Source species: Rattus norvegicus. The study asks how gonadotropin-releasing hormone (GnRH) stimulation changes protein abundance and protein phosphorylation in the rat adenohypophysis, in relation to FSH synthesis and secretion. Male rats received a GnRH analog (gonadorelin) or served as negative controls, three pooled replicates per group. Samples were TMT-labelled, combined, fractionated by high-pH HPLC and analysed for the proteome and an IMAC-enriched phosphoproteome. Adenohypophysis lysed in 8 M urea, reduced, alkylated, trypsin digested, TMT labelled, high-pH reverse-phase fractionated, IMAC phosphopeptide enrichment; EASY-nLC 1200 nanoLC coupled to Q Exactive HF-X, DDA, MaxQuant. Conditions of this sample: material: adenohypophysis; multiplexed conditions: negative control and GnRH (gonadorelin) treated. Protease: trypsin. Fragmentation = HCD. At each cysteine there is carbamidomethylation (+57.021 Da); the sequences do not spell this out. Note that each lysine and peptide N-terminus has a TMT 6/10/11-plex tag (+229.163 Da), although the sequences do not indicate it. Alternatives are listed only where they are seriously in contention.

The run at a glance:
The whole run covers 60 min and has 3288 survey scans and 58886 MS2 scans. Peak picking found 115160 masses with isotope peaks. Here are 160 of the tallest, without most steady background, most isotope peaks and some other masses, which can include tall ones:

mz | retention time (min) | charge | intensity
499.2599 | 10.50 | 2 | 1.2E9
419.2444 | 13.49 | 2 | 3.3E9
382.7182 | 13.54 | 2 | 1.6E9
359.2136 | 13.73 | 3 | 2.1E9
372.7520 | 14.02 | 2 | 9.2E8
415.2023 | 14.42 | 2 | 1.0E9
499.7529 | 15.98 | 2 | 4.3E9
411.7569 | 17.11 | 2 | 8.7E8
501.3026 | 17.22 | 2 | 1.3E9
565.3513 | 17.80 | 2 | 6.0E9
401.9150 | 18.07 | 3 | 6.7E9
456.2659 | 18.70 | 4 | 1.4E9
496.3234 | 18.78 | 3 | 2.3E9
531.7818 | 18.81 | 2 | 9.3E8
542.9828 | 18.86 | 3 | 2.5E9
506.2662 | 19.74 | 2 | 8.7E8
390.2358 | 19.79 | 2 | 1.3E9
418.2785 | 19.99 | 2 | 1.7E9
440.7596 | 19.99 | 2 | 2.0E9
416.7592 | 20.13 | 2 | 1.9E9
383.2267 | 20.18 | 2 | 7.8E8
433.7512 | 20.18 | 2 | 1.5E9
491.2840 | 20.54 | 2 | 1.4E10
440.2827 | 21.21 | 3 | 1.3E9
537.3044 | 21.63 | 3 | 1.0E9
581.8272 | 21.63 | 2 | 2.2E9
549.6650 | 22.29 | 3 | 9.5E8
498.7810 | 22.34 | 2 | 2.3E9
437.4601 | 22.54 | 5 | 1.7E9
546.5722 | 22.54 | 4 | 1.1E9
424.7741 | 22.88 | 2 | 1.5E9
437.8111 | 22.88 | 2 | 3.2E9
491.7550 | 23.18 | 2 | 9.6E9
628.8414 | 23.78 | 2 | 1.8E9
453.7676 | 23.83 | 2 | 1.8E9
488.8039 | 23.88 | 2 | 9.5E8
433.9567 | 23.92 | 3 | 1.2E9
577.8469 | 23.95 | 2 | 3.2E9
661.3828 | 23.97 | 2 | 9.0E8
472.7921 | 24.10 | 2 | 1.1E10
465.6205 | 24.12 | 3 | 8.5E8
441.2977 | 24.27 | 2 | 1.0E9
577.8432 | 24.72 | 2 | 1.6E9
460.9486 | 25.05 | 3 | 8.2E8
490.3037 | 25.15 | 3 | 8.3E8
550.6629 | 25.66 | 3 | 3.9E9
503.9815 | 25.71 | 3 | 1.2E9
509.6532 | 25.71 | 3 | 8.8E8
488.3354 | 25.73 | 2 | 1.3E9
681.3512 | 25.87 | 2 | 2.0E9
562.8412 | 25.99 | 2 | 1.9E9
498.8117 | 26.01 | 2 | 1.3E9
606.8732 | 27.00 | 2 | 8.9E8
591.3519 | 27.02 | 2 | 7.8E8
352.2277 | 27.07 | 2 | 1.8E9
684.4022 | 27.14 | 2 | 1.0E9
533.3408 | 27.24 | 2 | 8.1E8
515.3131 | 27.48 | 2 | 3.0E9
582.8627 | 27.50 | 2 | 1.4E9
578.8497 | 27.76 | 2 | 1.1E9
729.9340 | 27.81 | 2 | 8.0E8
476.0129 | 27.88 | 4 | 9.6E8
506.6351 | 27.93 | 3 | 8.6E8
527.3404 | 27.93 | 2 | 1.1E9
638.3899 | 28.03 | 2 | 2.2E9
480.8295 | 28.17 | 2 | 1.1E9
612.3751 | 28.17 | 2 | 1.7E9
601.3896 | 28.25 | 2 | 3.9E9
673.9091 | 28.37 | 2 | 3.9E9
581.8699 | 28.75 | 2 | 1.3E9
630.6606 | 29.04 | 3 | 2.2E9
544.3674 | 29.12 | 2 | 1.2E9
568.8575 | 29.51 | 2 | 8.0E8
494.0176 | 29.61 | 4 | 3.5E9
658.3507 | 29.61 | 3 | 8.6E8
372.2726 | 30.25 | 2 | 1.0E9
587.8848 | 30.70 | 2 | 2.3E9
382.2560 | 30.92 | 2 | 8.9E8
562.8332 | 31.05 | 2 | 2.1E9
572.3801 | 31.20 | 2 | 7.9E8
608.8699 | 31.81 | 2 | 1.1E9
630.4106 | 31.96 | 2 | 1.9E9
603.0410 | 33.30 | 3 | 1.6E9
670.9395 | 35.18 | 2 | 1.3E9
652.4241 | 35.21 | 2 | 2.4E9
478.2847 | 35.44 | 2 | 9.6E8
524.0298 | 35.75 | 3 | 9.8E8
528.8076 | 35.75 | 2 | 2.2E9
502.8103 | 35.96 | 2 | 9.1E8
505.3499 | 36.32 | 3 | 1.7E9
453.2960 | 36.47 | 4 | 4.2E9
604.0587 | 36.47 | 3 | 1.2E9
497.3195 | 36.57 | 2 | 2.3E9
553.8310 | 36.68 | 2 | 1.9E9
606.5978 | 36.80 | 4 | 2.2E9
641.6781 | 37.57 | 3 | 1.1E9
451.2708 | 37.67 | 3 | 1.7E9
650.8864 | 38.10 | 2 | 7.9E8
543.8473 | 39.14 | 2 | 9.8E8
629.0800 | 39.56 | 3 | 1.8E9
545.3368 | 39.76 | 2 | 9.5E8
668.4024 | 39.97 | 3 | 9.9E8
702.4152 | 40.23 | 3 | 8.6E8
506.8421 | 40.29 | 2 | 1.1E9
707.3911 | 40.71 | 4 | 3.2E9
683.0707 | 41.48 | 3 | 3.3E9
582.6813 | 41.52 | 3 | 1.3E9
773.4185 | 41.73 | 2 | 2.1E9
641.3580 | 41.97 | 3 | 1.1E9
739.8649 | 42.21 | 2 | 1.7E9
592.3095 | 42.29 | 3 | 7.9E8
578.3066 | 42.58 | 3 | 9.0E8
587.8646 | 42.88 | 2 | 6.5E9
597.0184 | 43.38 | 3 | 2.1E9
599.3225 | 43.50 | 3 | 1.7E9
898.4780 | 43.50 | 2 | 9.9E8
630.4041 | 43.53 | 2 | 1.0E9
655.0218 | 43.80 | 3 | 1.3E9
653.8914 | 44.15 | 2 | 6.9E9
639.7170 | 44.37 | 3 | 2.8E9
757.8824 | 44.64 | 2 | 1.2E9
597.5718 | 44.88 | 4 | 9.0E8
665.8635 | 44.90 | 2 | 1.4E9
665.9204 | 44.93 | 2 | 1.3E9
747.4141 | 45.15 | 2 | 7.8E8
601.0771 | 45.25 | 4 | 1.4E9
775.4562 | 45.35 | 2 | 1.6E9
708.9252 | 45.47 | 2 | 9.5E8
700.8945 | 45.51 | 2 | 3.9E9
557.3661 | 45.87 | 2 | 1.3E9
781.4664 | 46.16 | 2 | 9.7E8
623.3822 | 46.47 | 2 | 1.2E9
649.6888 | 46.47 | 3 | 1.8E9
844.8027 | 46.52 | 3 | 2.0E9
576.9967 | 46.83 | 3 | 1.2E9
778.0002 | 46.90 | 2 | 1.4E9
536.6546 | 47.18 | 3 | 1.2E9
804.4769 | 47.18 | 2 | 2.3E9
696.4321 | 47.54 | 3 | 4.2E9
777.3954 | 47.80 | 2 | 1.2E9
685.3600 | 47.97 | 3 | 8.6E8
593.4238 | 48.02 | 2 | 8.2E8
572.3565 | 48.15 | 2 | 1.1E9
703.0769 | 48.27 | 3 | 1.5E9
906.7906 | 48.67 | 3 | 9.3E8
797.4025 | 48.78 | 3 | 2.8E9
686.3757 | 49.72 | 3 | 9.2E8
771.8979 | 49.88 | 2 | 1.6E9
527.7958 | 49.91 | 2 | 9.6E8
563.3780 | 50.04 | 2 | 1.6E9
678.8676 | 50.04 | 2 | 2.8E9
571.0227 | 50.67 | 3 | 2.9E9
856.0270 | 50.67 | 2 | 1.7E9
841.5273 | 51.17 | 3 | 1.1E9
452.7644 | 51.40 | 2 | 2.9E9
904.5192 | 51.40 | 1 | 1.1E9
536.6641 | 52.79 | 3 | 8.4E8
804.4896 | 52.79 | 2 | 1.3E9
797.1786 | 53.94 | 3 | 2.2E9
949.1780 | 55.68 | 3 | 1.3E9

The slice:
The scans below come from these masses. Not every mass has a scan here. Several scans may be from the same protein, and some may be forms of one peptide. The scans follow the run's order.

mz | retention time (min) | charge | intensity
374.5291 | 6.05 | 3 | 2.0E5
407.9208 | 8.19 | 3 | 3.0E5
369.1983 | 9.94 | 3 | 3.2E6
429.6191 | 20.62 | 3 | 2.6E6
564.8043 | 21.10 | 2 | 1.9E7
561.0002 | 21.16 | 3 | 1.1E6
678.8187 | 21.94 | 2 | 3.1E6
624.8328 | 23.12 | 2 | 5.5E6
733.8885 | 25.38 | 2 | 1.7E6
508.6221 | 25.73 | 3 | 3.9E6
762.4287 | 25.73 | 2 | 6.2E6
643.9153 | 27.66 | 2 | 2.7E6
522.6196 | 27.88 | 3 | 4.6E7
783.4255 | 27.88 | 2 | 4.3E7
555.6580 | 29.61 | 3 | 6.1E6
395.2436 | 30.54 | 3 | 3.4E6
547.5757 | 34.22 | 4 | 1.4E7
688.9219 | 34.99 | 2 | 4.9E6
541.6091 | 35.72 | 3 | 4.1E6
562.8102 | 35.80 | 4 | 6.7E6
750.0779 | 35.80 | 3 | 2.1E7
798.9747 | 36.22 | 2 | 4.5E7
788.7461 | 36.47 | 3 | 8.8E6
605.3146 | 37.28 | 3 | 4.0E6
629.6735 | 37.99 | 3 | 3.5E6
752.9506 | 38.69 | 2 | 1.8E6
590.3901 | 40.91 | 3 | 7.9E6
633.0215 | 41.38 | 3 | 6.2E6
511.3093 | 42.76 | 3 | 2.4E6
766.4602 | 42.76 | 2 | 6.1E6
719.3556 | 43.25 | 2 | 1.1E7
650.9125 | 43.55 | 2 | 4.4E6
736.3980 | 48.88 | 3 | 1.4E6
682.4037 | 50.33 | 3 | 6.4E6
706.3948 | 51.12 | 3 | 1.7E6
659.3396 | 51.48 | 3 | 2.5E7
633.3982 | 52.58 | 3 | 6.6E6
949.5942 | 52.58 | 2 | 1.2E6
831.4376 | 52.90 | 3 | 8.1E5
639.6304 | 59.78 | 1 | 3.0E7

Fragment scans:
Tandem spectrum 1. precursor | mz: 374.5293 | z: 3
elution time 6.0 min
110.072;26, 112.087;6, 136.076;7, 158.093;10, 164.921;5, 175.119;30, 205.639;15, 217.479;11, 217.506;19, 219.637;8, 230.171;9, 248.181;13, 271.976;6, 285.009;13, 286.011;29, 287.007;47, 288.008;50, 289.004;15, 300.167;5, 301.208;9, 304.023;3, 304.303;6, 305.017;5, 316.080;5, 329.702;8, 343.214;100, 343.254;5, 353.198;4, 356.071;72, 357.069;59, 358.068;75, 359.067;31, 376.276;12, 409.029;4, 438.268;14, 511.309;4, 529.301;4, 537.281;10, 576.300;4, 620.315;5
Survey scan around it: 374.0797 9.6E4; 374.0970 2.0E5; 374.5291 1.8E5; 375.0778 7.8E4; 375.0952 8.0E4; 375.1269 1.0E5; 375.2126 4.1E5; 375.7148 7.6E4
Marked peaks: 110.072: imm H, 112.087: imm R-NH3, 136.076: imm Y, 158.093: y1-NH3+, 175.119: y1+, 219.637: b2++, 230.171: intact tag, 301.208: b1+, 353.198: precursor-CH4SO+++, 438.268: b2+, 537.281: y4+, 620.315: y5-CH4SO+
Interpretation: AHM(+15.99)YQAR - 95%
Source protein: Otoferlin (Otof, Q9ERC5)

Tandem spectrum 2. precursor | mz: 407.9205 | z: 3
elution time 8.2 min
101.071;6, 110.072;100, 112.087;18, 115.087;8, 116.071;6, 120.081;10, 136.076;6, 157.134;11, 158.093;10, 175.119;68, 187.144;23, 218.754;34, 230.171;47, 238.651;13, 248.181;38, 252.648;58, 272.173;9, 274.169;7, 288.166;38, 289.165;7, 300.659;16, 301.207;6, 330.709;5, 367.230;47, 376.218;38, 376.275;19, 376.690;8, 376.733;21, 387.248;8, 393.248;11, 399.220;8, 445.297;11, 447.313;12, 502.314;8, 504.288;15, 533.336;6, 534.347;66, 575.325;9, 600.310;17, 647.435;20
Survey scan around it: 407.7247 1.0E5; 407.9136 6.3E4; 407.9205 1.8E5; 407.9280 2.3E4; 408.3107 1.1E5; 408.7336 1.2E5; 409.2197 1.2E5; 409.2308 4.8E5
Marked peaks: 110.072: imm H, 230.171: intact tag, 252.648: b2++, 288.166: b3++, 367.230: b1+, 376.275: y1+, 447.313: y2+, 504.288: b2+, 534.347: y3+, 575.325: b3+, 647.435: y4+
Interpretation: HHAISAK - 99%
Source protein: Calnexin (Canx, P35565)

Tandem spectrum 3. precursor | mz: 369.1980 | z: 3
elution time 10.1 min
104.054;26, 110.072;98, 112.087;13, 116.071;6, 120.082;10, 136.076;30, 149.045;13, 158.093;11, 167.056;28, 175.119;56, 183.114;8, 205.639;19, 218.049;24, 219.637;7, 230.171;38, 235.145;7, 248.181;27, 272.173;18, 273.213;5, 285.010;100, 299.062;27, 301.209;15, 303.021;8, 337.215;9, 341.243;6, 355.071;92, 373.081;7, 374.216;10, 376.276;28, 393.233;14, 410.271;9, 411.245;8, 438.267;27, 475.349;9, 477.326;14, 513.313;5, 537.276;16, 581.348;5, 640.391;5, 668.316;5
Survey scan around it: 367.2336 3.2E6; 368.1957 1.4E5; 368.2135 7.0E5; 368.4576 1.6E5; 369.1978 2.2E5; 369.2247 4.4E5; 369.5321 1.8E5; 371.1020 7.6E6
Compared with scan 1, the neutral mass is about 15.99 Da lighter. Shared peaks include that scan's b1+, b2+, b2++, y1+ and y4+.
Marked peaks: 104.054: imm M, 110.072: imm H, 112.087: imm R-NH3, 136.076: imm Y, 158.093: y1-NH3+, 175.119: y1+, 219.637: b2++, 230.171: intact tag, 273.213: a1+, 301.209: b1+, 374.216: y3+, 410.271: a2+, 438.267: b2+, 537.276: y4+, 668.316: y5+
Interpretation: AHMYQAR - 99%
Source protein: Otoferlin (Otof, Q9ERC5)

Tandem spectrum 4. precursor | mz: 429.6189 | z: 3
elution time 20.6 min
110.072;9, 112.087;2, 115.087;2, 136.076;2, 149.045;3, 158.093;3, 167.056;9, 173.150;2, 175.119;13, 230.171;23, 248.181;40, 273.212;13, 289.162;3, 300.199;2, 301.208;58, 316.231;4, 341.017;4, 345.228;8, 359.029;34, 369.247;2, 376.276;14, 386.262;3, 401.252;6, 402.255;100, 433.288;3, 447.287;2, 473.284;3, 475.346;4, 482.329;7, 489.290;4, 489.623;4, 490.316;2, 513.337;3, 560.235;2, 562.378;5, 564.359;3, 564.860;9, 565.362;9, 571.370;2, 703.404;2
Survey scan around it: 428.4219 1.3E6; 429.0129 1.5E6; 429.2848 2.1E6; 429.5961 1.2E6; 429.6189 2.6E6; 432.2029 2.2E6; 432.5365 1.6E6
Marked peaks: 112.087: imm R-NH3, 230.171: intact tag, 376.276: y1+, 475.346: y2+, 482.329: b2-NH3+, 562.378: y3+
Interpretation: RLPQSVK as its M+1 isotope - 60%
Source protein: Protection of telomeres protein 1 (Pot1, A0A0G2JX31), if the peptide is right

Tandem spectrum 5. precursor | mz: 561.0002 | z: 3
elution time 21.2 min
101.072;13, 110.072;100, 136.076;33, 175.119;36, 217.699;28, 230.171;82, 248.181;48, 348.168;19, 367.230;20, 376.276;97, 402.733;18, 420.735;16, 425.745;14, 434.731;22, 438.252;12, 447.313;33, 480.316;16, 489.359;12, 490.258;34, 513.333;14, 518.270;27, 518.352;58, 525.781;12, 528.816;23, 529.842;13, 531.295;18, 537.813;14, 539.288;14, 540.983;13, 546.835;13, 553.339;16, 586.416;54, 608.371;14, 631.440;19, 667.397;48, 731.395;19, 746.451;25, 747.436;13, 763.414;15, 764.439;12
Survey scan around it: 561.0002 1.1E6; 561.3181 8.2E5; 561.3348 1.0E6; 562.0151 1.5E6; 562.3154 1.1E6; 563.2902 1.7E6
Marked peaks: 101.072: imm Q, 110.072: imm H, 230.171: intact tag, 367.230: b1+, 376.276: y1+, 425.745: b5++, 447.313: y2+, 480.316: b2+, 490.258: b6++, 518.352: y3+, 525.781: b7++, 608.371: b3+, 631.440: y4+
Interpretation: HIQQNEALAAK - 99%
Source protein: Mitochondrial import inner membrane translocase subunit Tim9 (Timm9, Q9WV97)

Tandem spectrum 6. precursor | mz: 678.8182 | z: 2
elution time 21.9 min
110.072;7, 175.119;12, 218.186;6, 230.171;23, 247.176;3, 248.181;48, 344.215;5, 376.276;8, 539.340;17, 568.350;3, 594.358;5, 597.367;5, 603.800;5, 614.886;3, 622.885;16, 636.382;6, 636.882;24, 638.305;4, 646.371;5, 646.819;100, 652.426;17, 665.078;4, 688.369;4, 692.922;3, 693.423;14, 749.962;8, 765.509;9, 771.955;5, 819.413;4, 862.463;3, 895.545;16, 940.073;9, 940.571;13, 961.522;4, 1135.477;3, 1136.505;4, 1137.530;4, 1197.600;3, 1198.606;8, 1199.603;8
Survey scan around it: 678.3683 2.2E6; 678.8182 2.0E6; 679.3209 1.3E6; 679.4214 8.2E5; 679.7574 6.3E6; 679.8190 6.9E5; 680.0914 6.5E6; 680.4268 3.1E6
Marked peaks: 175.119: y1+, 230.171: intact tag, 344.215: b1+, 646.819: precursor-CH4SO++, 688.369: b4+, 819.413: b5+
Interpretation: NICAMSM(+15.99)ER - 75%; else NICAM(+15.99)SMER - 10%
The doubt is over which residue is modified.
Source protein: Spectrin repeat containing nuclear envelope protein 1 (Syne1, A0ABK0LEP2)

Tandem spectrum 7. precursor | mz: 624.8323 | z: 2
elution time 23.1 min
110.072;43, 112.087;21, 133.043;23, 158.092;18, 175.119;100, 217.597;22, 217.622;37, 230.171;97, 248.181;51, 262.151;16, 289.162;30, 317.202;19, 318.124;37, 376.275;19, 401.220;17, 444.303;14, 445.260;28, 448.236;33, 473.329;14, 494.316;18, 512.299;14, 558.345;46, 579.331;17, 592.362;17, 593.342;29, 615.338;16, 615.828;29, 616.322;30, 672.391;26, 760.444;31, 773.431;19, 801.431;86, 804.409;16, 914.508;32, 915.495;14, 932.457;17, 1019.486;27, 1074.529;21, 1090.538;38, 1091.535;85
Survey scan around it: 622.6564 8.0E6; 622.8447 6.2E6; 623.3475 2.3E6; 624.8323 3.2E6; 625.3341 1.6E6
Marked peaks: 112.087: imm R-NH3, 133.043: imm C(cam), 158.092: y1-NH3+, 175.119: y1+, 230.171: intact tag, 317.202: b1+, 318.124: y2-NH3+, 445.260: b2+, 448.236: y3+, 558.345: b3+, 615.828: precursor-H2O++, 616.322: precursor-NH3++, 672.391: b4+, 773.431: a5+, 801.431: b5+, 804.409: y6+, 914.508: b6+, 932.457: y7+, 1074.529: b7+
Interpretation: SQLNELCR - 99%
Source protein: Spectrin repeat containing nuclear envelope protein 1 (Syne1, A0ABK0LEP2)

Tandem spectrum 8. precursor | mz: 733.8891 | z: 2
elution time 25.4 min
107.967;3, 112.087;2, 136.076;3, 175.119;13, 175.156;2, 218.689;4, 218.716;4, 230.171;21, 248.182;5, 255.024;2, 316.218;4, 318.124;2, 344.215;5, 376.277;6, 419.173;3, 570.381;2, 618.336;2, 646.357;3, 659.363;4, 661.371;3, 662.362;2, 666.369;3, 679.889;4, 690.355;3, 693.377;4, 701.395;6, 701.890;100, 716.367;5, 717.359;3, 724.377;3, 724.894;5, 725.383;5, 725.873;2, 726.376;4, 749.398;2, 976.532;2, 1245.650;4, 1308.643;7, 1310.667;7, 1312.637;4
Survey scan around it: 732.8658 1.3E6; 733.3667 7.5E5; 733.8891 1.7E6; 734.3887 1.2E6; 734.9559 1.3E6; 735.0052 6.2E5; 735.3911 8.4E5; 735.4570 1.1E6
Marked peaks: 112.087: imm R-NH3, 175.119: y1+, 230.171: intact tag, 316.218: a1+, 318.124: y2-NH3+, 344.215: b1+, 419.173: y3-NH3+, 701.890: precursor-CH4SO++, 724.894: precursor-H2O++, 725.383: precursor-NH3++, 749.398: y6+, 976.532: y8+
Interpretation: NM(+15.99)QVTVLTCR - 90%
Source protein: Proteasome assembly chaperone 1 (Psmg1, A6KPT1)

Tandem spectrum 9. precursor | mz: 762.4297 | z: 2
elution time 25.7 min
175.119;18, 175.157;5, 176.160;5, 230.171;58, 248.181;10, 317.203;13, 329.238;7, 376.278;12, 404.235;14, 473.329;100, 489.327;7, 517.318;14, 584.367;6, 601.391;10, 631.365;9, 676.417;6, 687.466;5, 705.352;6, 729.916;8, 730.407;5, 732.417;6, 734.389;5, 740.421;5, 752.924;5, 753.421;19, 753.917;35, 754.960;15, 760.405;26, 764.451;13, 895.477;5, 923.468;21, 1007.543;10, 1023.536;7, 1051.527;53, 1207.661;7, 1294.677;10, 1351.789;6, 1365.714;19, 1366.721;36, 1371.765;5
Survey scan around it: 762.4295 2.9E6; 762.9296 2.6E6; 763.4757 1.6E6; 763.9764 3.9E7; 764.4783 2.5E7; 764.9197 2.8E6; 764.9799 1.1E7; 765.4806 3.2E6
Marked peaks: 230.171: intact tag, 317.203: b1+, 376.278: y1+, 404.235: b2+, 473.329: y2+, 489.327: a3+, 517.318: b3+, 584.367: y3-NH3+, 601.391: y3+, 631.365: b4+, 753.421: precursor-H2O++, 753.917: precursor-NH3++, 760.405: b5+, 764.451: y4+, 895.477: a6+, 923.468: b6+, 1007.543: y6+, 1023.536: a7+, 1051.527: b7+, 1207.661: y8+
Interpretation: SSLNEYQPK - 99%
Source protein: Spectrin repeat containing nuclear envelope protein 1 (Syne1, A0ABK0LEP2)

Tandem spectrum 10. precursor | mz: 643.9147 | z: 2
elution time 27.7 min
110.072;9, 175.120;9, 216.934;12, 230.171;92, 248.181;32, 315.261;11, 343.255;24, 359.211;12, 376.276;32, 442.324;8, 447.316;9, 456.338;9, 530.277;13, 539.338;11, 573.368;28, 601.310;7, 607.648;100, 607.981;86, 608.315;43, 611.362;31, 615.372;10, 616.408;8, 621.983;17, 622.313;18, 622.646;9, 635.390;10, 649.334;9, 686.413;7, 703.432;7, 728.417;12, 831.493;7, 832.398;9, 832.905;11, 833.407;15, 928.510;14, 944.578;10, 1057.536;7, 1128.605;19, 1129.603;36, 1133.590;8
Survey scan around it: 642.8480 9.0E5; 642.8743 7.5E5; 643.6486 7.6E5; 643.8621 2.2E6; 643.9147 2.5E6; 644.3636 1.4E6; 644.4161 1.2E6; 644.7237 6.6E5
Marked peaks: 230.171: intact tag, 315.261: a1+, 343.255: b1+, 376.276: y1+, 447.316: y2+, 456.338: b2+, 686.413: y4-NH3+, 703.432: y4+, 831.493: y5+, 944.578: y6+
Interpretation: LLQQQAK - 99%
Source protein: Spectrin repeat containing nuclear envelope protein 1 (Syne1, A0ABK0LEP2)

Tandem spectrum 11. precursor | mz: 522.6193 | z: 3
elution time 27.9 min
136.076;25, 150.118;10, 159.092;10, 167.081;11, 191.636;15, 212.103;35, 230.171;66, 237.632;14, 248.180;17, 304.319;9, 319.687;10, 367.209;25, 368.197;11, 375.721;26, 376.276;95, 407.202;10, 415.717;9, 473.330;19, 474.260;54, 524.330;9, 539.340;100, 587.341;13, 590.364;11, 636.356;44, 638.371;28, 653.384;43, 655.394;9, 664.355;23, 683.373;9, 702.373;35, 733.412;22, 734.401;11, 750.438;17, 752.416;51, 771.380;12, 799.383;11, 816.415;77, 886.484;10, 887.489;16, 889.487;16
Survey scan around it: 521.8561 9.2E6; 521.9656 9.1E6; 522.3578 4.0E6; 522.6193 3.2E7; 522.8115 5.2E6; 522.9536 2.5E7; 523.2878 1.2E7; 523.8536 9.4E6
Marked peaks: 136.076: imm Y, 212.103: internal-NP, 230.171: intact tag, 367.209: y4-NH3++, 375.721: y4++, 376.276: y1+, 474.260: b2+, 539.340: y2+, 587.341: b3+, 636.356: y3-NH3+, 638.371: b4-CH4SO+, 653.384: y3+, 702.373: b4+, 733.412: y4-NH3+, 750.438: y4+, 752.416: b5-CH4SO+, 799.383: b5-NH3+, 816.415: b5+
Interpretation: PM(+15.99)IDNPNYK - 85%; else P(+15.99)MIDNPNYK - 15%
The doubt is over which residue is modified.
Source protein: Calnexin (Canx, P35565)

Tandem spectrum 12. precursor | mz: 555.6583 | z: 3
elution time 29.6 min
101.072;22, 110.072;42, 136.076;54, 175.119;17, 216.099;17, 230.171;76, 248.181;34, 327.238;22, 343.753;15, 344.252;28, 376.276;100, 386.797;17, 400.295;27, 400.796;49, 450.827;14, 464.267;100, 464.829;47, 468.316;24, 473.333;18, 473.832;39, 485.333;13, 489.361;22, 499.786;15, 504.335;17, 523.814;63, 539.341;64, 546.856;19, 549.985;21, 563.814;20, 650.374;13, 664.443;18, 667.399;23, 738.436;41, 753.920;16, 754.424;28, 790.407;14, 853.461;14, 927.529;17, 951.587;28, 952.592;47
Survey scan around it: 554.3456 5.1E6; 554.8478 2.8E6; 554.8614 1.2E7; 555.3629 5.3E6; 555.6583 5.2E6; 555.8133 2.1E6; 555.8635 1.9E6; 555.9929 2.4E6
Marked peaks: 101.072: imm Q, 136.076: imm Y, 230.171: intact tag, 376.276: y1+, 464.267: b6++, 468.316: b2-NH3+, 499.786: b7++, 539.341: y2+, 549.985: precursor-NH3+++, 563.814: b8++, 650.374: y3-NH3+, 667.399: y3+, 738.436: y4+, 853.461: y5+, 927.529: b6+
Interpretation: RVPVMDAQYK - 99%
Source protein: Spectrin repeat containing nuclear envelope protein 1 (Syne1, A0ABK0LEP2)

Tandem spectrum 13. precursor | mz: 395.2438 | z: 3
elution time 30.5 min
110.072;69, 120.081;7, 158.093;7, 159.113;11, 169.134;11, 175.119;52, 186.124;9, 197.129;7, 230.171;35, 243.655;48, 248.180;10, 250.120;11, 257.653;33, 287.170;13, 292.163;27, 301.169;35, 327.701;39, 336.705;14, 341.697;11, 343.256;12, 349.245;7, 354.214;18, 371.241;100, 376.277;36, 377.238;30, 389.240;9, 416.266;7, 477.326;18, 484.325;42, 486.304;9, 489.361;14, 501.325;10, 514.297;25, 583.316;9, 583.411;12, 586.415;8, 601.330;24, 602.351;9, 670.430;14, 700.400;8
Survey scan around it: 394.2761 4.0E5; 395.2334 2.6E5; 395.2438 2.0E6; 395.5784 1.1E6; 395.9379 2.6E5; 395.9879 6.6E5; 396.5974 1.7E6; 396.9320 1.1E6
Marked peaks: 110.072: imm H, 120.081: imm F, 158.093: y1-NH3+, 169.134: internal-PV-CO, 175.119: y1+, 186.124: y3++, 197.129: internal-PV, 230.171: intact tag, 257.653: b2++, 292.163: b3-H2O++, 301.169: b3++, 341.697: b4-H2O++, 349.245: a1+, 354.214: y3-NH3+, 371.241: y3+, 377.238: b1+, 389.240: precursor-H2O+++, 484.325: y4+, 486.304: a2+, 514.297: b2+, 583.316: b3-H2O+, 601.330: b3+, 670.430: y6+, 700.400: b4+
Interpretation: FHSVIPVR - 99%
Source protein: Protection of telomeres protein 1 (Pot1, A0A0G2JX31)

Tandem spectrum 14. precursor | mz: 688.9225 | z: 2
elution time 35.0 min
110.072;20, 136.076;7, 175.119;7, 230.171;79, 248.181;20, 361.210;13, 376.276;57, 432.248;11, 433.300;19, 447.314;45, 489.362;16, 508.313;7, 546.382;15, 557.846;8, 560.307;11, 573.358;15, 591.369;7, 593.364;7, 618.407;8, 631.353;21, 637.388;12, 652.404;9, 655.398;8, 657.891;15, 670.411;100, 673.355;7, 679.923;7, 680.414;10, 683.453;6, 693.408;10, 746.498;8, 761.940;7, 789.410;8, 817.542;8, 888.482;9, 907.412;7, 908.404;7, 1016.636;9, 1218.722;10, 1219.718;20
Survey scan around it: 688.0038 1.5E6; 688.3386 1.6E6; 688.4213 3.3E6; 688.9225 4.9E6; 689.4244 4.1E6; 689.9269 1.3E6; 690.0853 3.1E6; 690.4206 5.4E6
Marked peaks: 230.171: intact tag, 361.210: b1+, 376.276: y1+, 432.248: b2+, 489.362: y2+, 560.307: b3+, 679.923: precursor-H2O++, 680.414: precursor-NH3++, 746.498: y5+, 789.410: b6+, 817.542: y6+, 888.482: b7+, 1016.636: y8+
Interpretation: MAQASAVLK - 99%
Source protein: Spectrin repeat containing nuclear envelope protein 1 (Syne1, A0ABK0LEP2)

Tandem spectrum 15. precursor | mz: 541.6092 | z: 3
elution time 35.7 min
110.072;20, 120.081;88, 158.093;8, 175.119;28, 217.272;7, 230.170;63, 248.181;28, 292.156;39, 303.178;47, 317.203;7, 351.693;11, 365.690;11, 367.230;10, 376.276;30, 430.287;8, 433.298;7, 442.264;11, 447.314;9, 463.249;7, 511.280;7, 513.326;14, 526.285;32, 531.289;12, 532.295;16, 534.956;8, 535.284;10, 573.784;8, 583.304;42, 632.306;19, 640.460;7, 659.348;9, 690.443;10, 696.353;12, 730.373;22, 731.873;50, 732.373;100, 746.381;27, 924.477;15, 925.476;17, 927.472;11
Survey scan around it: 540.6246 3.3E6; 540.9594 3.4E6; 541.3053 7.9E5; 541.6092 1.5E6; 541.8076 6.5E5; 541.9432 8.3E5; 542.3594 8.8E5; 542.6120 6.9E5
Marked peaks: 110.072: imm H, 120.081: imm F, 158.093: y1-NH3+, 175.119: y1+, 230.170: intact tag, 292.156: b3++, 303.178: y2+, 365.690: b4++, 367.230: b1+, 531.289: y4+, 583.304: b3+, 659.348: y5+, 730.373: b4+, 746.381: y6+
Interpretation: HTDFFSQLDQR - 99%
Source protein: Spectrin repeat containing nuclear envelope protein 1 (Syne1, A0ABK0LEP2)

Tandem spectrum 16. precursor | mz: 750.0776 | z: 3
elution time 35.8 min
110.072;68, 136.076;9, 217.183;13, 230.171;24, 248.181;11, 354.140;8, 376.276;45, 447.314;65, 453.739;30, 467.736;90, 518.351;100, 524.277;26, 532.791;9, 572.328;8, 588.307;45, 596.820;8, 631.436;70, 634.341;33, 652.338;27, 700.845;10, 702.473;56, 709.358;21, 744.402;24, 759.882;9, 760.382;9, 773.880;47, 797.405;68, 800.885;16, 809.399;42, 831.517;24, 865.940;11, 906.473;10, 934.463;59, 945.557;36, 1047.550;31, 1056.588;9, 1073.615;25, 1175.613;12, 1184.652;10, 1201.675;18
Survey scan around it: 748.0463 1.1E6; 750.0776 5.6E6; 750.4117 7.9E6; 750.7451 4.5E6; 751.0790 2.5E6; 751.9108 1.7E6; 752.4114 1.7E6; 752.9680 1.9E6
Compared with scan 5, this peptide measures about 567.23 Da heavier. The peaks in common include that scan's y1+, y2+, y3+ and y4+. Moved by the same mass, divided by the ion's charge: scan 5's b1+ to 934.463 (b5+ here), b2+ to 1047.550 (b6+ here), b3+ to 1175.613 (b7+ here), b5++ to 709.358 (b9++ here), b6++ to 773.880 (b10++ here).
Marked peaks: 110.072: imm H, 136.076: imm Y, 230.171: intact tag, 376.276: y1+, 447.314: y2+, 467.736: b5++, 518.351: y3+, 524.277: b6++, 588.307: b7++, 631.436: y4+, 634.341: b3+, 652.338: b8++, 700.845: b9-NH3++, 702.473: y5+, 709.358: b9++, 744.402: precursor-NH3+++, 773.880: b10++, 797.405: b4+, 800.885: b11-NH3++, 809.399: b11++, 831.517: y6+, 865.940: b12++, 906.473: a5+, 934.463: b5+, 945.557: y7+, 1047.550: b6+, 1056.588: y8-NH3+, 1073.615: y8+, 1175.613: b7+, 1184.652: y9-NH3+, 1201.675: y9+
Interpretation: FQEYHIQQNEALAAK - 99%
Source protein: Mitochondrial import inner membrane translocase subunit Tim9 (Timm9, Q9WV97)

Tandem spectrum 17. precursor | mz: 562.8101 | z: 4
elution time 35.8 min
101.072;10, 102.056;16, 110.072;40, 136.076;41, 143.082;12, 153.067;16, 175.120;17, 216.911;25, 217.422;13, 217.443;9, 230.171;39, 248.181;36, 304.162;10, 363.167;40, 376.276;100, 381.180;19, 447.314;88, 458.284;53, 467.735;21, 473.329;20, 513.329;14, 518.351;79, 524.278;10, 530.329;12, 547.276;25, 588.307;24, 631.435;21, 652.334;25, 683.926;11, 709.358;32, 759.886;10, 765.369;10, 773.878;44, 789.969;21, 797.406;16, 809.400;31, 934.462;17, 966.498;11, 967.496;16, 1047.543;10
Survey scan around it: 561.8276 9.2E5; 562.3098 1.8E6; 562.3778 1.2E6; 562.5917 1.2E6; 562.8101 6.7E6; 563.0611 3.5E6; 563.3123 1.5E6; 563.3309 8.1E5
The same neutral mass as scan 16, at another charge and at about the same time. Shared peaks include scan 16's b8++, b9++, b10++, b11++, y1+, y2+, y3+ and y4+.
Marked peaks: 101.072: imm Q, 102.056: imm E, 110.072: imm H, 136.076: imm Y, 143.082: internal-AA, 230.171: intact tag, 376.276: y1+, 447.314: y2+, 467.735: b5++, 518.351: y3+, 524.278: b6++, 588.307: b7++, 631.435: y4+, 652.334: b8++, 709.358: b9++, 765.369: b10-NH3++, 773.878: b10++, 797.406: b4+, 809.400: b11++, 934.462: b5+, 1047.543: b6+
Interpretation: FQEYHIQQNEALAAK - 99%
Source protein: Mitochondrial import inner membrane translocase subunit Tim9 (Timm9, Q9WV97)

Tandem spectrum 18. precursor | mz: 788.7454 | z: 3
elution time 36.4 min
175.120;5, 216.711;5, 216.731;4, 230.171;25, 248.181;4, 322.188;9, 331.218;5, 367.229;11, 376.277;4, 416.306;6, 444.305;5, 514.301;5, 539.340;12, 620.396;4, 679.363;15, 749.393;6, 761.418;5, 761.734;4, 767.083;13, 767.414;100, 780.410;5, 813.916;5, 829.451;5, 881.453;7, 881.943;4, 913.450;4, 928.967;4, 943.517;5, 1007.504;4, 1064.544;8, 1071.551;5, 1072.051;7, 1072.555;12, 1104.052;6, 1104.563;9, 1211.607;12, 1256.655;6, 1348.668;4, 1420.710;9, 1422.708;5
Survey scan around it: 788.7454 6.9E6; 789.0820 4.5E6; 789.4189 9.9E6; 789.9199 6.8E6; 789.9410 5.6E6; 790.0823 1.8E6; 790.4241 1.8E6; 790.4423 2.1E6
Marked peaks: 230.171: intact tag, 331.218: b1+, 376.277: y1+, 416.306: a2+, 444.305: b2+, 539.340: y2+, 679.363: y7++, 767.414: precursor-CH4SO+++, 813.916: y10++, 913.450: b12++, 943.517: b7-CH4SO+, 1007.504: b7+
Interpretation: TIM(+15.99)FGPDKCGEDYK - 80%
Source protein: Calnexin (Canx, P35565), if the peptide is right

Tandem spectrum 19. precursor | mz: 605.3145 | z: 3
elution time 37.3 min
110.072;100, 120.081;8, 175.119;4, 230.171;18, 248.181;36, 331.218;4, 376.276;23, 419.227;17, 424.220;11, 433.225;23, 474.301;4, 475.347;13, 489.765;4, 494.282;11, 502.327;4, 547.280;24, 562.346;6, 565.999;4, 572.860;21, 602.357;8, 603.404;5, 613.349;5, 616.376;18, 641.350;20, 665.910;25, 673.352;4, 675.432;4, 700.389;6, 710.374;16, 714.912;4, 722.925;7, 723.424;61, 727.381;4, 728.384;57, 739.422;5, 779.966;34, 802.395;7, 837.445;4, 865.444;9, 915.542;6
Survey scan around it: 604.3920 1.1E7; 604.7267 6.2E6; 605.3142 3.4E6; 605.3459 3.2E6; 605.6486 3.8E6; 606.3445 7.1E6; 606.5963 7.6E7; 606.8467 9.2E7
Marked peaks: 110.072: imm H, 175.119: y1+, 230.171: intact tag, 474.301: y4+, 602.357: y5+, 673.352: b3+, 739.422: y6+, 802.395: b4+
Interpretation: QWEELCHQVSLR - 99%
Source protein: Spectrin repeat containing nuclear envelope protein 1 (Syne1, A0ABK0LEP2)

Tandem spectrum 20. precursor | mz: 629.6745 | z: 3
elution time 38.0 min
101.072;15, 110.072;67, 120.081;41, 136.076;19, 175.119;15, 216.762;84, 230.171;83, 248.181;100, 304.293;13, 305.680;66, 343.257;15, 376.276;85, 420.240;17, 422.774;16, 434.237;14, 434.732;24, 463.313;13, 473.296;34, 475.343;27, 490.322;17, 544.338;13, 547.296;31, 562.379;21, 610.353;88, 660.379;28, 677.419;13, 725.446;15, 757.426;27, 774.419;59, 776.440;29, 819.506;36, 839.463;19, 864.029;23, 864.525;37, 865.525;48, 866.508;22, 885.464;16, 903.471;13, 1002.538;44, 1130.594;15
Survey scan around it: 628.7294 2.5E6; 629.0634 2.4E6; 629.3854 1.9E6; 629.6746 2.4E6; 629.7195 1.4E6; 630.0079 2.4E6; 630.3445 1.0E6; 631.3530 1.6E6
Marked peaks: 101.072: imm Q, 110.072: imm H, 120.081: imm F, 230.171: intact tag, 305.680: y3++, 376.276: y1+, 434.237: y5-H2O++, 434.732: y5-NH3++, 473.296: y2+, 547.296: b3+, 610.353: y3+, 660.379: b4+, 757.426: y4+, 774.419: b5+, 1002.538: b7+, 1130.594: b8+
Interpretation: TSELNLDQFHD(-18.01)K - 90%
Source protein: Calnexin (Canx, P35565)

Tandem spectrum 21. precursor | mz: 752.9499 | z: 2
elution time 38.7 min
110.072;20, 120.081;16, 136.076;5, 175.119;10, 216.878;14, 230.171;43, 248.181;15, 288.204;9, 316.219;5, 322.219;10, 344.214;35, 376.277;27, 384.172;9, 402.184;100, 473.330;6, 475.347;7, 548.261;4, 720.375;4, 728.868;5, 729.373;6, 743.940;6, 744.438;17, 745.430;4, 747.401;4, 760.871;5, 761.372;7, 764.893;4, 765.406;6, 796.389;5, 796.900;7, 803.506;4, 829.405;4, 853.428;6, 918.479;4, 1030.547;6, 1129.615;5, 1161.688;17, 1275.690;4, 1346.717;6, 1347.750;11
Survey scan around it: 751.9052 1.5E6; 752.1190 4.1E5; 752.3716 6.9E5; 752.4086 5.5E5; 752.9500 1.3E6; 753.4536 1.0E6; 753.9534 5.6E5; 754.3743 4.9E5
Marked peaks: 120.081: imm F, 230.171: intact tag, 316.219: a1+, 344.214: b1+, 376.277: y1+, 475.347: y2+, 743.940: precursor-H2O++, 744.438: precursor-NH3++, 803.506: y5+, 1030.547: b7+, 1129.615: b8+, 1161.688: y8+
Interpretation: NPNFNTLVK - 99%
Source protein: Otoferlin (Otof, Q9ERC5)

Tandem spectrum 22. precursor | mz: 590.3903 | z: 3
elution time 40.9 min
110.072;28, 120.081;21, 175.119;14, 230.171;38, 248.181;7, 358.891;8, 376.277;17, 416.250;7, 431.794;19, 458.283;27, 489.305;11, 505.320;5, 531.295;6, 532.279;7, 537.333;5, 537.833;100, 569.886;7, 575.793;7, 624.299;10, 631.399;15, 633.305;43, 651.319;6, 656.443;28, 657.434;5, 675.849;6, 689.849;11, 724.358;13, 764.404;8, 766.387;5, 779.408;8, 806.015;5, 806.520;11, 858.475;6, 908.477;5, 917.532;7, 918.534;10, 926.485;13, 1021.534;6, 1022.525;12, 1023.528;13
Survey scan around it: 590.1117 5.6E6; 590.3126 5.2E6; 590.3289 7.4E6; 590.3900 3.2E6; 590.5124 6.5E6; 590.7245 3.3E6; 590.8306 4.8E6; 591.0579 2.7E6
Marked peaks: 230.171: intact tag, 376.277: y1+, 458.283: b2+, 569.886: b6++, 631.399: y4+, 656.443: y8++
Interpretation: LDPLIKPTGK - 90%
Source protein: Spectrin repeat containing nuclear envelope protein 1 (Syne1, A0ABK0LEP2)

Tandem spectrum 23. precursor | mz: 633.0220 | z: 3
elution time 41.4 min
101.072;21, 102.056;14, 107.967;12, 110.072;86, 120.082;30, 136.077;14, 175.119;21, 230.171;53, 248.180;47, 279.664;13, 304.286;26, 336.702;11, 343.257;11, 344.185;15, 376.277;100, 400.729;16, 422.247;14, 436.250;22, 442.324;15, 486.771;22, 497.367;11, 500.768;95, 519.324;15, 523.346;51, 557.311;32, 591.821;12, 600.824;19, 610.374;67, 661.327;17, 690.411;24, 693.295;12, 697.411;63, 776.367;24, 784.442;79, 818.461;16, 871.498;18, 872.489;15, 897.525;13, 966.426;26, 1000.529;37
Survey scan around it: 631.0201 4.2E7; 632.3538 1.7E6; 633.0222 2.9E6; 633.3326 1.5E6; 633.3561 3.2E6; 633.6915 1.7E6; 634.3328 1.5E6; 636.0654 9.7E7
Marked peaks: 102.056: imm E, 120.082: imm F, 230.171: intact tag, 279.664: b3++, 344.185: b4++, 376.277: y1+, 400.729: b5++, 436.250: b6++, 500.768: b7++, 523.346: y2+, 557.311: b8++, 591.821: b9-H2O++, 600.824: b9++, 610.374: y3+, 697.411: y4+, 784.442: y5+, 871.498: b6+, 897.525: y6+, 1000.529: b7+
Interpretation: RGDELAELSSSFK - 99%
Source protein: Spectrin repeat containing nuclear envelope protein 1 (Syne1, A0ABK0LEP2)

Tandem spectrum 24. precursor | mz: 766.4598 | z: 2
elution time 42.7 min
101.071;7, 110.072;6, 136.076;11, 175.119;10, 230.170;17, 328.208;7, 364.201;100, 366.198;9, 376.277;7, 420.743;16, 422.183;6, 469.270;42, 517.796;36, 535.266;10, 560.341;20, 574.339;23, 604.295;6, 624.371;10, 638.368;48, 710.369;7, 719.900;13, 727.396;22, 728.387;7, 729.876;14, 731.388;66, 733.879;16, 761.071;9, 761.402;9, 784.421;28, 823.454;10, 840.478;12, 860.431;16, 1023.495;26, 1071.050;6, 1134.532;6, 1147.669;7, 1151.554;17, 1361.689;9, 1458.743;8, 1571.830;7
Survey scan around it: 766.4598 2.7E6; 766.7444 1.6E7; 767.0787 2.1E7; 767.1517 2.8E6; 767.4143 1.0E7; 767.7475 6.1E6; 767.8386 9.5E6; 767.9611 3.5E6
Marked peaks: 101.071: imm Q, 230.170: intact tag, 376.277: y1+
Interpretation: EEVQQLLSK - 55%; else DLIRRLICSR as its M+1 isotope - 10%
The evidence is split between these peptides.
Source protein: Spectrin repeat containing nuclear envelope protein 1 (Syne1, A0ABK0LEP2), if the peptide is right

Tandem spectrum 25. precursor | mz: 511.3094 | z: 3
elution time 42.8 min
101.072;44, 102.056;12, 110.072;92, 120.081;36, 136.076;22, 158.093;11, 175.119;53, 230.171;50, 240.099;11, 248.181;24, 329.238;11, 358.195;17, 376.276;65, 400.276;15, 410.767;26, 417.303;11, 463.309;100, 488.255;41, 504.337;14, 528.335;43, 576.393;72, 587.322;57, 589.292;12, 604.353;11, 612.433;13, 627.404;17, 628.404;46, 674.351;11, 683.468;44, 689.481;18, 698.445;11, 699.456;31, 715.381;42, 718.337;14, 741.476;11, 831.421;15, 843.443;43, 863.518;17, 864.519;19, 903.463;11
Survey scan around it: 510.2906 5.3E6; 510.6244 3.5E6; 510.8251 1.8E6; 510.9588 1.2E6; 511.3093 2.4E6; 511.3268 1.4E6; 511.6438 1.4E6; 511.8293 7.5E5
Marked peaks: 101.072: imm Q, 102.056: imm E, 230.171: intact tag, 376.276: y1+, 463.309: y2+, 488.255: b2+, 576.393: y3+, 587.322: b3+, 689.481: y4+, 715.381: b4+, 843.443: b5+
Interpretation: EEVQQLLSK - 99%
Source protein: Spectrin repeat containing nuclear envelope protein 1 (Syne1, A0ABK0LEP2)

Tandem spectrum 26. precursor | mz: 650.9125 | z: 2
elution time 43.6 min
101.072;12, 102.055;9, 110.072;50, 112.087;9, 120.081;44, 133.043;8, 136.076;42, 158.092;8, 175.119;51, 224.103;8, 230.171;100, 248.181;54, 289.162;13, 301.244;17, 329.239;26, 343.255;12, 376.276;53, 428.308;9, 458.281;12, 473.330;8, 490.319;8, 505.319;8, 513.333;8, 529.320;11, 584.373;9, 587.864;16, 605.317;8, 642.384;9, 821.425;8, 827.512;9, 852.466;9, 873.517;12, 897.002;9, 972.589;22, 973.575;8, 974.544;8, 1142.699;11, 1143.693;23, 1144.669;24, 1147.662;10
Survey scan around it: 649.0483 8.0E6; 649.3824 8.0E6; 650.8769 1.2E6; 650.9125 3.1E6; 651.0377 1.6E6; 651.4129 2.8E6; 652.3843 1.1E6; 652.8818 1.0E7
Marked peaks: 101.072: imm Q, 112.087: imm R-NH3, 158.092: y1-NH3+, 175.119: y1+, 230.171: intact tag, 301.244: a1+, 329.239: b1+, 428.308: b2+, 873.517: y8+, 972.589: y9+
Interpretation: VVALSQLSVR - 90%
Source protein: Spectrin repeat containing nuclear envelope protein 1 (Syne1, A0ABK0LEP2)

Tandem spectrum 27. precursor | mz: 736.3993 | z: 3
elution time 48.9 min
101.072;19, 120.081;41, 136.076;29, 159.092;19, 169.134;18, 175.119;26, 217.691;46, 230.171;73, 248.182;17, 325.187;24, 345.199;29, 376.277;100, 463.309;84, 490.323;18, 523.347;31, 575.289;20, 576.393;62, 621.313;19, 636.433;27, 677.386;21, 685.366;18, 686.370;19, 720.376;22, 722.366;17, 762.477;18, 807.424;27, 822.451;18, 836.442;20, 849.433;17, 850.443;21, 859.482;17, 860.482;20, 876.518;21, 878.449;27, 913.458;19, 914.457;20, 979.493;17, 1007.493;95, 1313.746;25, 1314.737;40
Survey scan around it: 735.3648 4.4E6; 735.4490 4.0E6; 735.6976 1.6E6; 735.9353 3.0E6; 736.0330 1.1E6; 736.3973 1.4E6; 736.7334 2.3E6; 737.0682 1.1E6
Marked peaks: 101.072: imm Q, 120.081: imm F, 159.092: imm W, 230.171: intact tag, 325.187: internal-PVQ, 345.199: b1+, 376.277: y1+, 463.309: y2+, 576.393: y3+, 621.313: b3+, 720.376: b4+, 762.477: y4+, 807.424: b5+, 859.482: y5-NH3+, 876.518: y5+, 878.449: b6+, 979.493: a7+, 1007.493: b7+
Interpretation: DFEVSAEPVQNWLSK - 99%
Source protein: Spectrin repeat containing nuclear envelope protein 1 (Syne1, A0ABK0LEP2)

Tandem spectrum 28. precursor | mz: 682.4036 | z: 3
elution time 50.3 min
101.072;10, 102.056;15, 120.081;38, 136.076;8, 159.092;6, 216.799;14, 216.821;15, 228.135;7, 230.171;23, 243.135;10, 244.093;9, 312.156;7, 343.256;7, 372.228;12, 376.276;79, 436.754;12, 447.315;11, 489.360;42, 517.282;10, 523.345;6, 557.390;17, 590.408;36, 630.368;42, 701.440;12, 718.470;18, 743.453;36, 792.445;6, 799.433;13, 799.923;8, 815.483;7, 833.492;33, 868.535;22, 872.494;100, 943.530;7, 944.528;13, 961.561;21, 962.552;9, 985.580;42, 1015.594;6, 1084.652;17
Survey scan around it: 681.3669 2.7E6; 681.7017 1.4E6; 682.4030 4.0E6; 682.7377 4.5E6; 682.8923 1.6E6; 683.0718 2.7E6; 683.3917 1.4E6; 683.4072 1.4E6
Marked peaks: 101.072: imm Q, 102.056: imm E, 228.135: internal-VQ, 230.171: intact tag, 243.135: internal-LE, 244.093: internal-QD, 376.276: y1+, 489.360: y2+, 517.282: b3+, 590.408: y3+, 630.368: b4+, 701.440: y4-NH3+, 718.470: y4+, 743.453: b5+, 815.483: y5-H2O+, 833.492: y5+, 872.494: b6+, 944.528: y6-NH3+, 961.561: y6+, 985.580: b7+, 1084.652: b8+
Interpretation: SEALLELVQDQTLK - 99%
Source protein: Spectrin repeat containing nuclear envelope protein 1 (Syne1, A0ABK0LEP2)

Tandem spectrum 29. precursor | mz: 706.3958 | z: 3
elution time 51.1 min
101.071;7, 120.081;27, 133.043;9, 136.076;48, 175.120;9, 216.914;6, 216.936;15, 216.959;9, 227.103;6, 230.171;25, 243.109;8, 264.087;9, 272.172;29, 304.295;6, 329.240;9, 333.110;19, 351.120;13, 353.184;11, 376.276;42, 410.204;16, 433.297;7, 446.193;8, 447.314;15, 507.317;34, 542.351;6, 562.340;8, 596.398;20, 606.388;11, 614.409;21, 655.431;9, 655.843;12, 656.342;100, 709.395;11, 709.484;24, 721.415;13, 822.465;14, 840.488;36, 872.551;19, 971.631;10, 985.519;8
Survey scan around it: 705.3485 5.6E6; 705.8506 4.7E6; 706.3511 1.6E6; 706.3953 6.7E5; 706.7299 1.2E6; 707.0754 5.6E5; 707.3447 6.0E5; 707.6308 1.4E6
Marked peaks: 133.043: imm C(cam), 136.076: imm Y, 230.171: intact tag, 329.240: b1+, 376.276: y1+, 507.317: y2+, 596.398: b4+, 606.388: y3+, 709.484: b5+, 721.415: y4+, 822.465: y5+, 872.551: b6+, 985.519: y6+
Interpretation: VPAVLYVCYTDVMK as its M+1 isotope - 99%
Source protein: Proteasome assembly chaperone 1 (Psmg1, A6KPT1)

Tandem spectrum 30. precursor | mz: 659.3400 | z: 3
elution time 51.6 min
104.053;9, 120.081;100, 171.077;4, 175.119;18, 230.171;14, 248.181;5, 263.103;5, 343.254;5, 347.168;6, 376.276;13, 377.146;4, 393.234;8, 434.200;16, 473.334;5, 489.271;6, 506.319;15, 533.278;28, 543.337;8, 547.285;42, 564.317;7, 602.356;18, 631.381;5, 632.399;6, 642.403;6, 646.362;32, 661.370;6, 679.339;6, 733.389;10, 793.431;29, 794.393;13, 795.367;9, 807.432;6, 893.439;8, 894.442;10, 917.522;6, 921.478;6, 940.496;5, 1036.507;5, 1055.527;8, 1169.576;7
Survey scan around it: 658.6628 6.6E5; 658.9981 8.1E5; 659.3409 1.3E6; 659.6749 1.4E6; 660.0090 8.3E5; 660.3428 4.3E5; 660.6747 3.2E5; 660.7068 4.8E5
Marked peaks: 120.081: imm F, 175.119: y1+, 230.171: intact tag, 263.103: internal-FD, 347.168: y3+, 377.146: internal-FDN, 434.200: y4+, 533.278: b3+, 547.285: y5+, 646.362: b4+, 793.431: b5+, 807.432: y7+, 921.478: y8+, 940.496: b6+, 1036.507: y9+, 1055.527: b7+, 1169.576: b8+
Interpretation: TSDIFFDNFIISGDR - 99%
Source protein: Calnexin (Canx, P35565)

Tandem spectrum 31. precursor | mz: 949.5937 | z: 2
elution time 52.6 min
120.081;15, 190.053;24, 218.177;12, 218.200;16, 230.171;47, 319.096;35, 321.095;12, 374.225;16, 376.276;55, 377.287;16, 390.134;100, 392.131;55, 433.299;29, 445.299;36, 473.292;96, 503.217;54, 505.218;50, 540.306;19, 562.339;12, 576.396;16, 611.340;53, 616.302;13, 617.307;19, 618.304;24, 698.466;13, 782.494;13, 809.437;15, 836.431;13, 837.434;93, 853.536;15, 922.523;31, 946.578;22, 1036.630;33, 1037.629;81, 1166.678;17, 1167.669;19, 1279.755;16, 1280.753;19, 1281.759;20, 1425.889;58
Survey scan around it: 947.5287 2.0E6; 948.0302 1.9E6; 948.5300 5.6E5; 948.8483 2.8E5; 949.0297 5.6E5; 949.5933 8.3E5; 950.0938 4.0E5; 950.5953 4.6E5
Marked peaks: 230.171: intact tag, 374.225: b2+, 376.276: y1+, 433.299: y2+, 445.299: a3+, 473.292: b3+, 562.339: y3+, 782.494: b6+, 853.536: b7+, 946.578: y7+, 1425.889: y12+
Interpretation: SGVPVLAVSLALEGK - 99%
Source protein: Programmed cell death protein 4 (Pdcd4, Q9JID1)

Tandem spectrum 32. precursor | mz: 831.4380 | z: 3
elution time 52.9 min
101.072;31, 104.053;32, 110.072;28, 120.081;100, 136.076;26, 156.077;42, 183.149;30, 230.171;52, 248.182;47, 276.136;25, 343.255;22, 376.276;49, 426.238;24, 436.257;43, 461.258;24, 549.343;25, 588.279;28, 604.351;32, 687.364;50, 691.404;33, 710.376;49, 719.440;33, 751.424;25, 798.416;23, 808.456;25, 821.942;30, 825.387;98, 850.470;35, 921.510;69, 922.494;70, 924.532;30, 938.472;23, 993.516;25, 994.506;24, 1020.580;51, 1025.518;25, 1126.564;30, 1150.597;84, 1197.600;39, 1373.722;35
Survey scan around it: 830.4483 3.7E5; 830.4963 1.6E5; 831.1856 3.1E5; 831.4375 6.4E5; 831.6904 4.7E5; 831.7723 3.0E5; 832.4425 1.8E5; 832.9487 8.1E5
Marked peaks: 101.072: imm Q, 104.053: imm M, 110.072: imm H, 120.081: imm F, 230.171: intact tag, 276.136: y4-H2O++, 850.470: b5+, 921.510: b6+, 1020.580: b7+, 1025.518: y8+, 1126.564: y9+, 1197.600: y10+
Interpretation: TQFLMAVFQATSQIQQHER - 90%
Source protein: Spectrin repeat containing nuclear envelope protein 1 (Syne1, A0ABK0LEP2)

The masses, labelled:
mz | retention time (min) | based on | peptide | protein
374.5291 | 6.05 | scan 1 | AHM(+15.99)YQAR | Otof
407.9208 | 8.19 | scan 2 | HHAISAK | Canx
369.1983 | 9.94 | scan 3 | AHMYQAR | Otof
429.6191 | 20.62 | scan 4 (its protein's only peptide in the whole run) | RLPQSVK as its M+1 isotope (uncertain) | Pot1, if the peptide is right (rests on one peptide)
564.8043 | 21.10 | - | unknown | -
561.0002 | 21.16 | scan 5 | HIQQNEALAAK | Timm9
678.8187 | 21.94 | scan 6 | NICAMSM(+15.99)ER (site uncertain) | Syne1
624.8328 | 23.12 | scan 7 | SQLNELCR | Syne1
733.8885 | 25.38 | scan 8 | NM(+15.99)QVTVLTCR | Psmg1
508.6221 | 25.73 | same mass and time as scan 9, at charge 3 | SSLNEYQPK | Syne1
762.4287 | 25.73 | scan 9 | SSLNEYQPK | Syne1
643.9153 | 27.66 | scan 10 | LLQQQAK | Syne1
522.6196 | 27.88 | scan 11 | PM(+15.99)IDNPNYK (site uncertain) | Canx
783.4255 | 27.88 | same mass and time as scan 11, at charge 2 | PM(+15.99)IDNPNYK (site uncertain) | Canx
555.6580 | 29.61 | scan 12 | RVPVMDAQYK | Syne1
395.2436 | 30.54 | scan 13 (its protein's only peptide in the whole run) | FHSVIPVR | Pot1 (rests on one peptide)
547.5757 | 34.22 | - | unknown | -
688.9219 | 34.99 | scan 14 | MAQASAVLK | Syne1
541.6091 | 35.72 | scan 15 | HTDFFSQLDQR | Syne1
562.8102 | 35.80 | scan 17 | FQEYHIQQNEALAAK | Timm9
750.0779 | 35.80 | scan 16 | FQEYHIQQNEALAAK | Timm9
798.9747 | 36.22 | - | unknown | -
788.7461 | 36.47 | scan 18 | TIM(+15.99)FGPDKCGEDYK (uncertain) | Canx, if the peptide is right
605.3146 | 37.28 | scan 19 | QWEELCHQVSLR | Syne1
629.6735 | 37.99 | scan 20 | TSELNLDQFHD(-18.01)K | Canx
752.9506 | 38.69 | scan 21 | NPNFNTLVK | Otof
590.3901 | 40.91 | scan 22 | LDPLIKPTGK | Syne1
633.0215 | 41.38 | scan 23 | RGDELAELSSSFK | Syne1
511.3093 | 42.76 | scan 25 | EEVQQLLSK | Syne1
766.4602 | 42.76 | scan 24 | EEVQQLLSK (uncertain) | Syne1, if the peptide is right
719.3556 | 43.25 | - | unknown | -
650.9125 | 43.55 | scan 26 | VVALSQLSVR | Syne1
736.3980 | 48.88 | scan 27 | DFEVSAEPVQNWLSK | Syne1
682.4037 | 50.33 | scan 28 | SEALLELVQDQTLK | Syne1
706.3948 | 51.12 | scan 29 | VPAVLYVCYTDVMK as its M+1 isotope | Psmg1
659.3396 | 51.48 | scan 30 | TSDIFFDNFIISGDR | Canx
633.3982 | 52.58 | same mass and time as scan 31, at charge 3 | SGVPVLAVSLALEGK | Pdcd4
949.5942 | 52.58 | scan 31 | SGVPVLAVSLALEGK | Pdcd4
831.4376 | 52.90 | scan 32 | TQFLMAVFQATSQIQQHER | Syne1
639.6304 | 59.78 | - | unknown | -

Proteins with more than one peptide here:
- Scans 1, 3 and 21: 2 peptides of Otoferlin (Otof, Q9ERC5). These scans cover residues 979-985 and 1193-1201 of its 1993 residues.
- Scans 2, 11, 20 and 30: 4 peptides of Calnexin (Canx, P35565). These scans cover residues 129-135, 172-183, 373-381 and 431-445 of its 591 residues. Scan 18 may belong here too.
- Scans 5, 16 and 17: 2 peptides of Mitochondrial import inner membrane translocase subunit Tim9 (Timm9, Q9WV97). These scans cover residues 67-81 of its 89 residues.
- Scans 6, 7, 9, 10, 12, 14, 15, 19, 22, 23, 25, 26, 27, 28 and 32: 15 peptides of Spectrin repeat containing nuclear envelope protein 1 (Syne1, A0ABK0LEP2). These scans cover residues 745-754, 953-963, 1193-1205, 1403-1409, 3009-3016, 3165-3179, 3868-3881, 4444-4462, 5047-5056, 6140-6149, 6624-6632, 6670-6678, 6740-6748, 7763-7774 and 7985-7993 of its 8820 residues. Scan 24 may belong here too.
- Scans 8 and 29: 2 peptides of Proteasome assembly chaperone 1 (Psmg1, A6KPT1). These scans cover residues 162-171 and 229-242 of its 289 residues.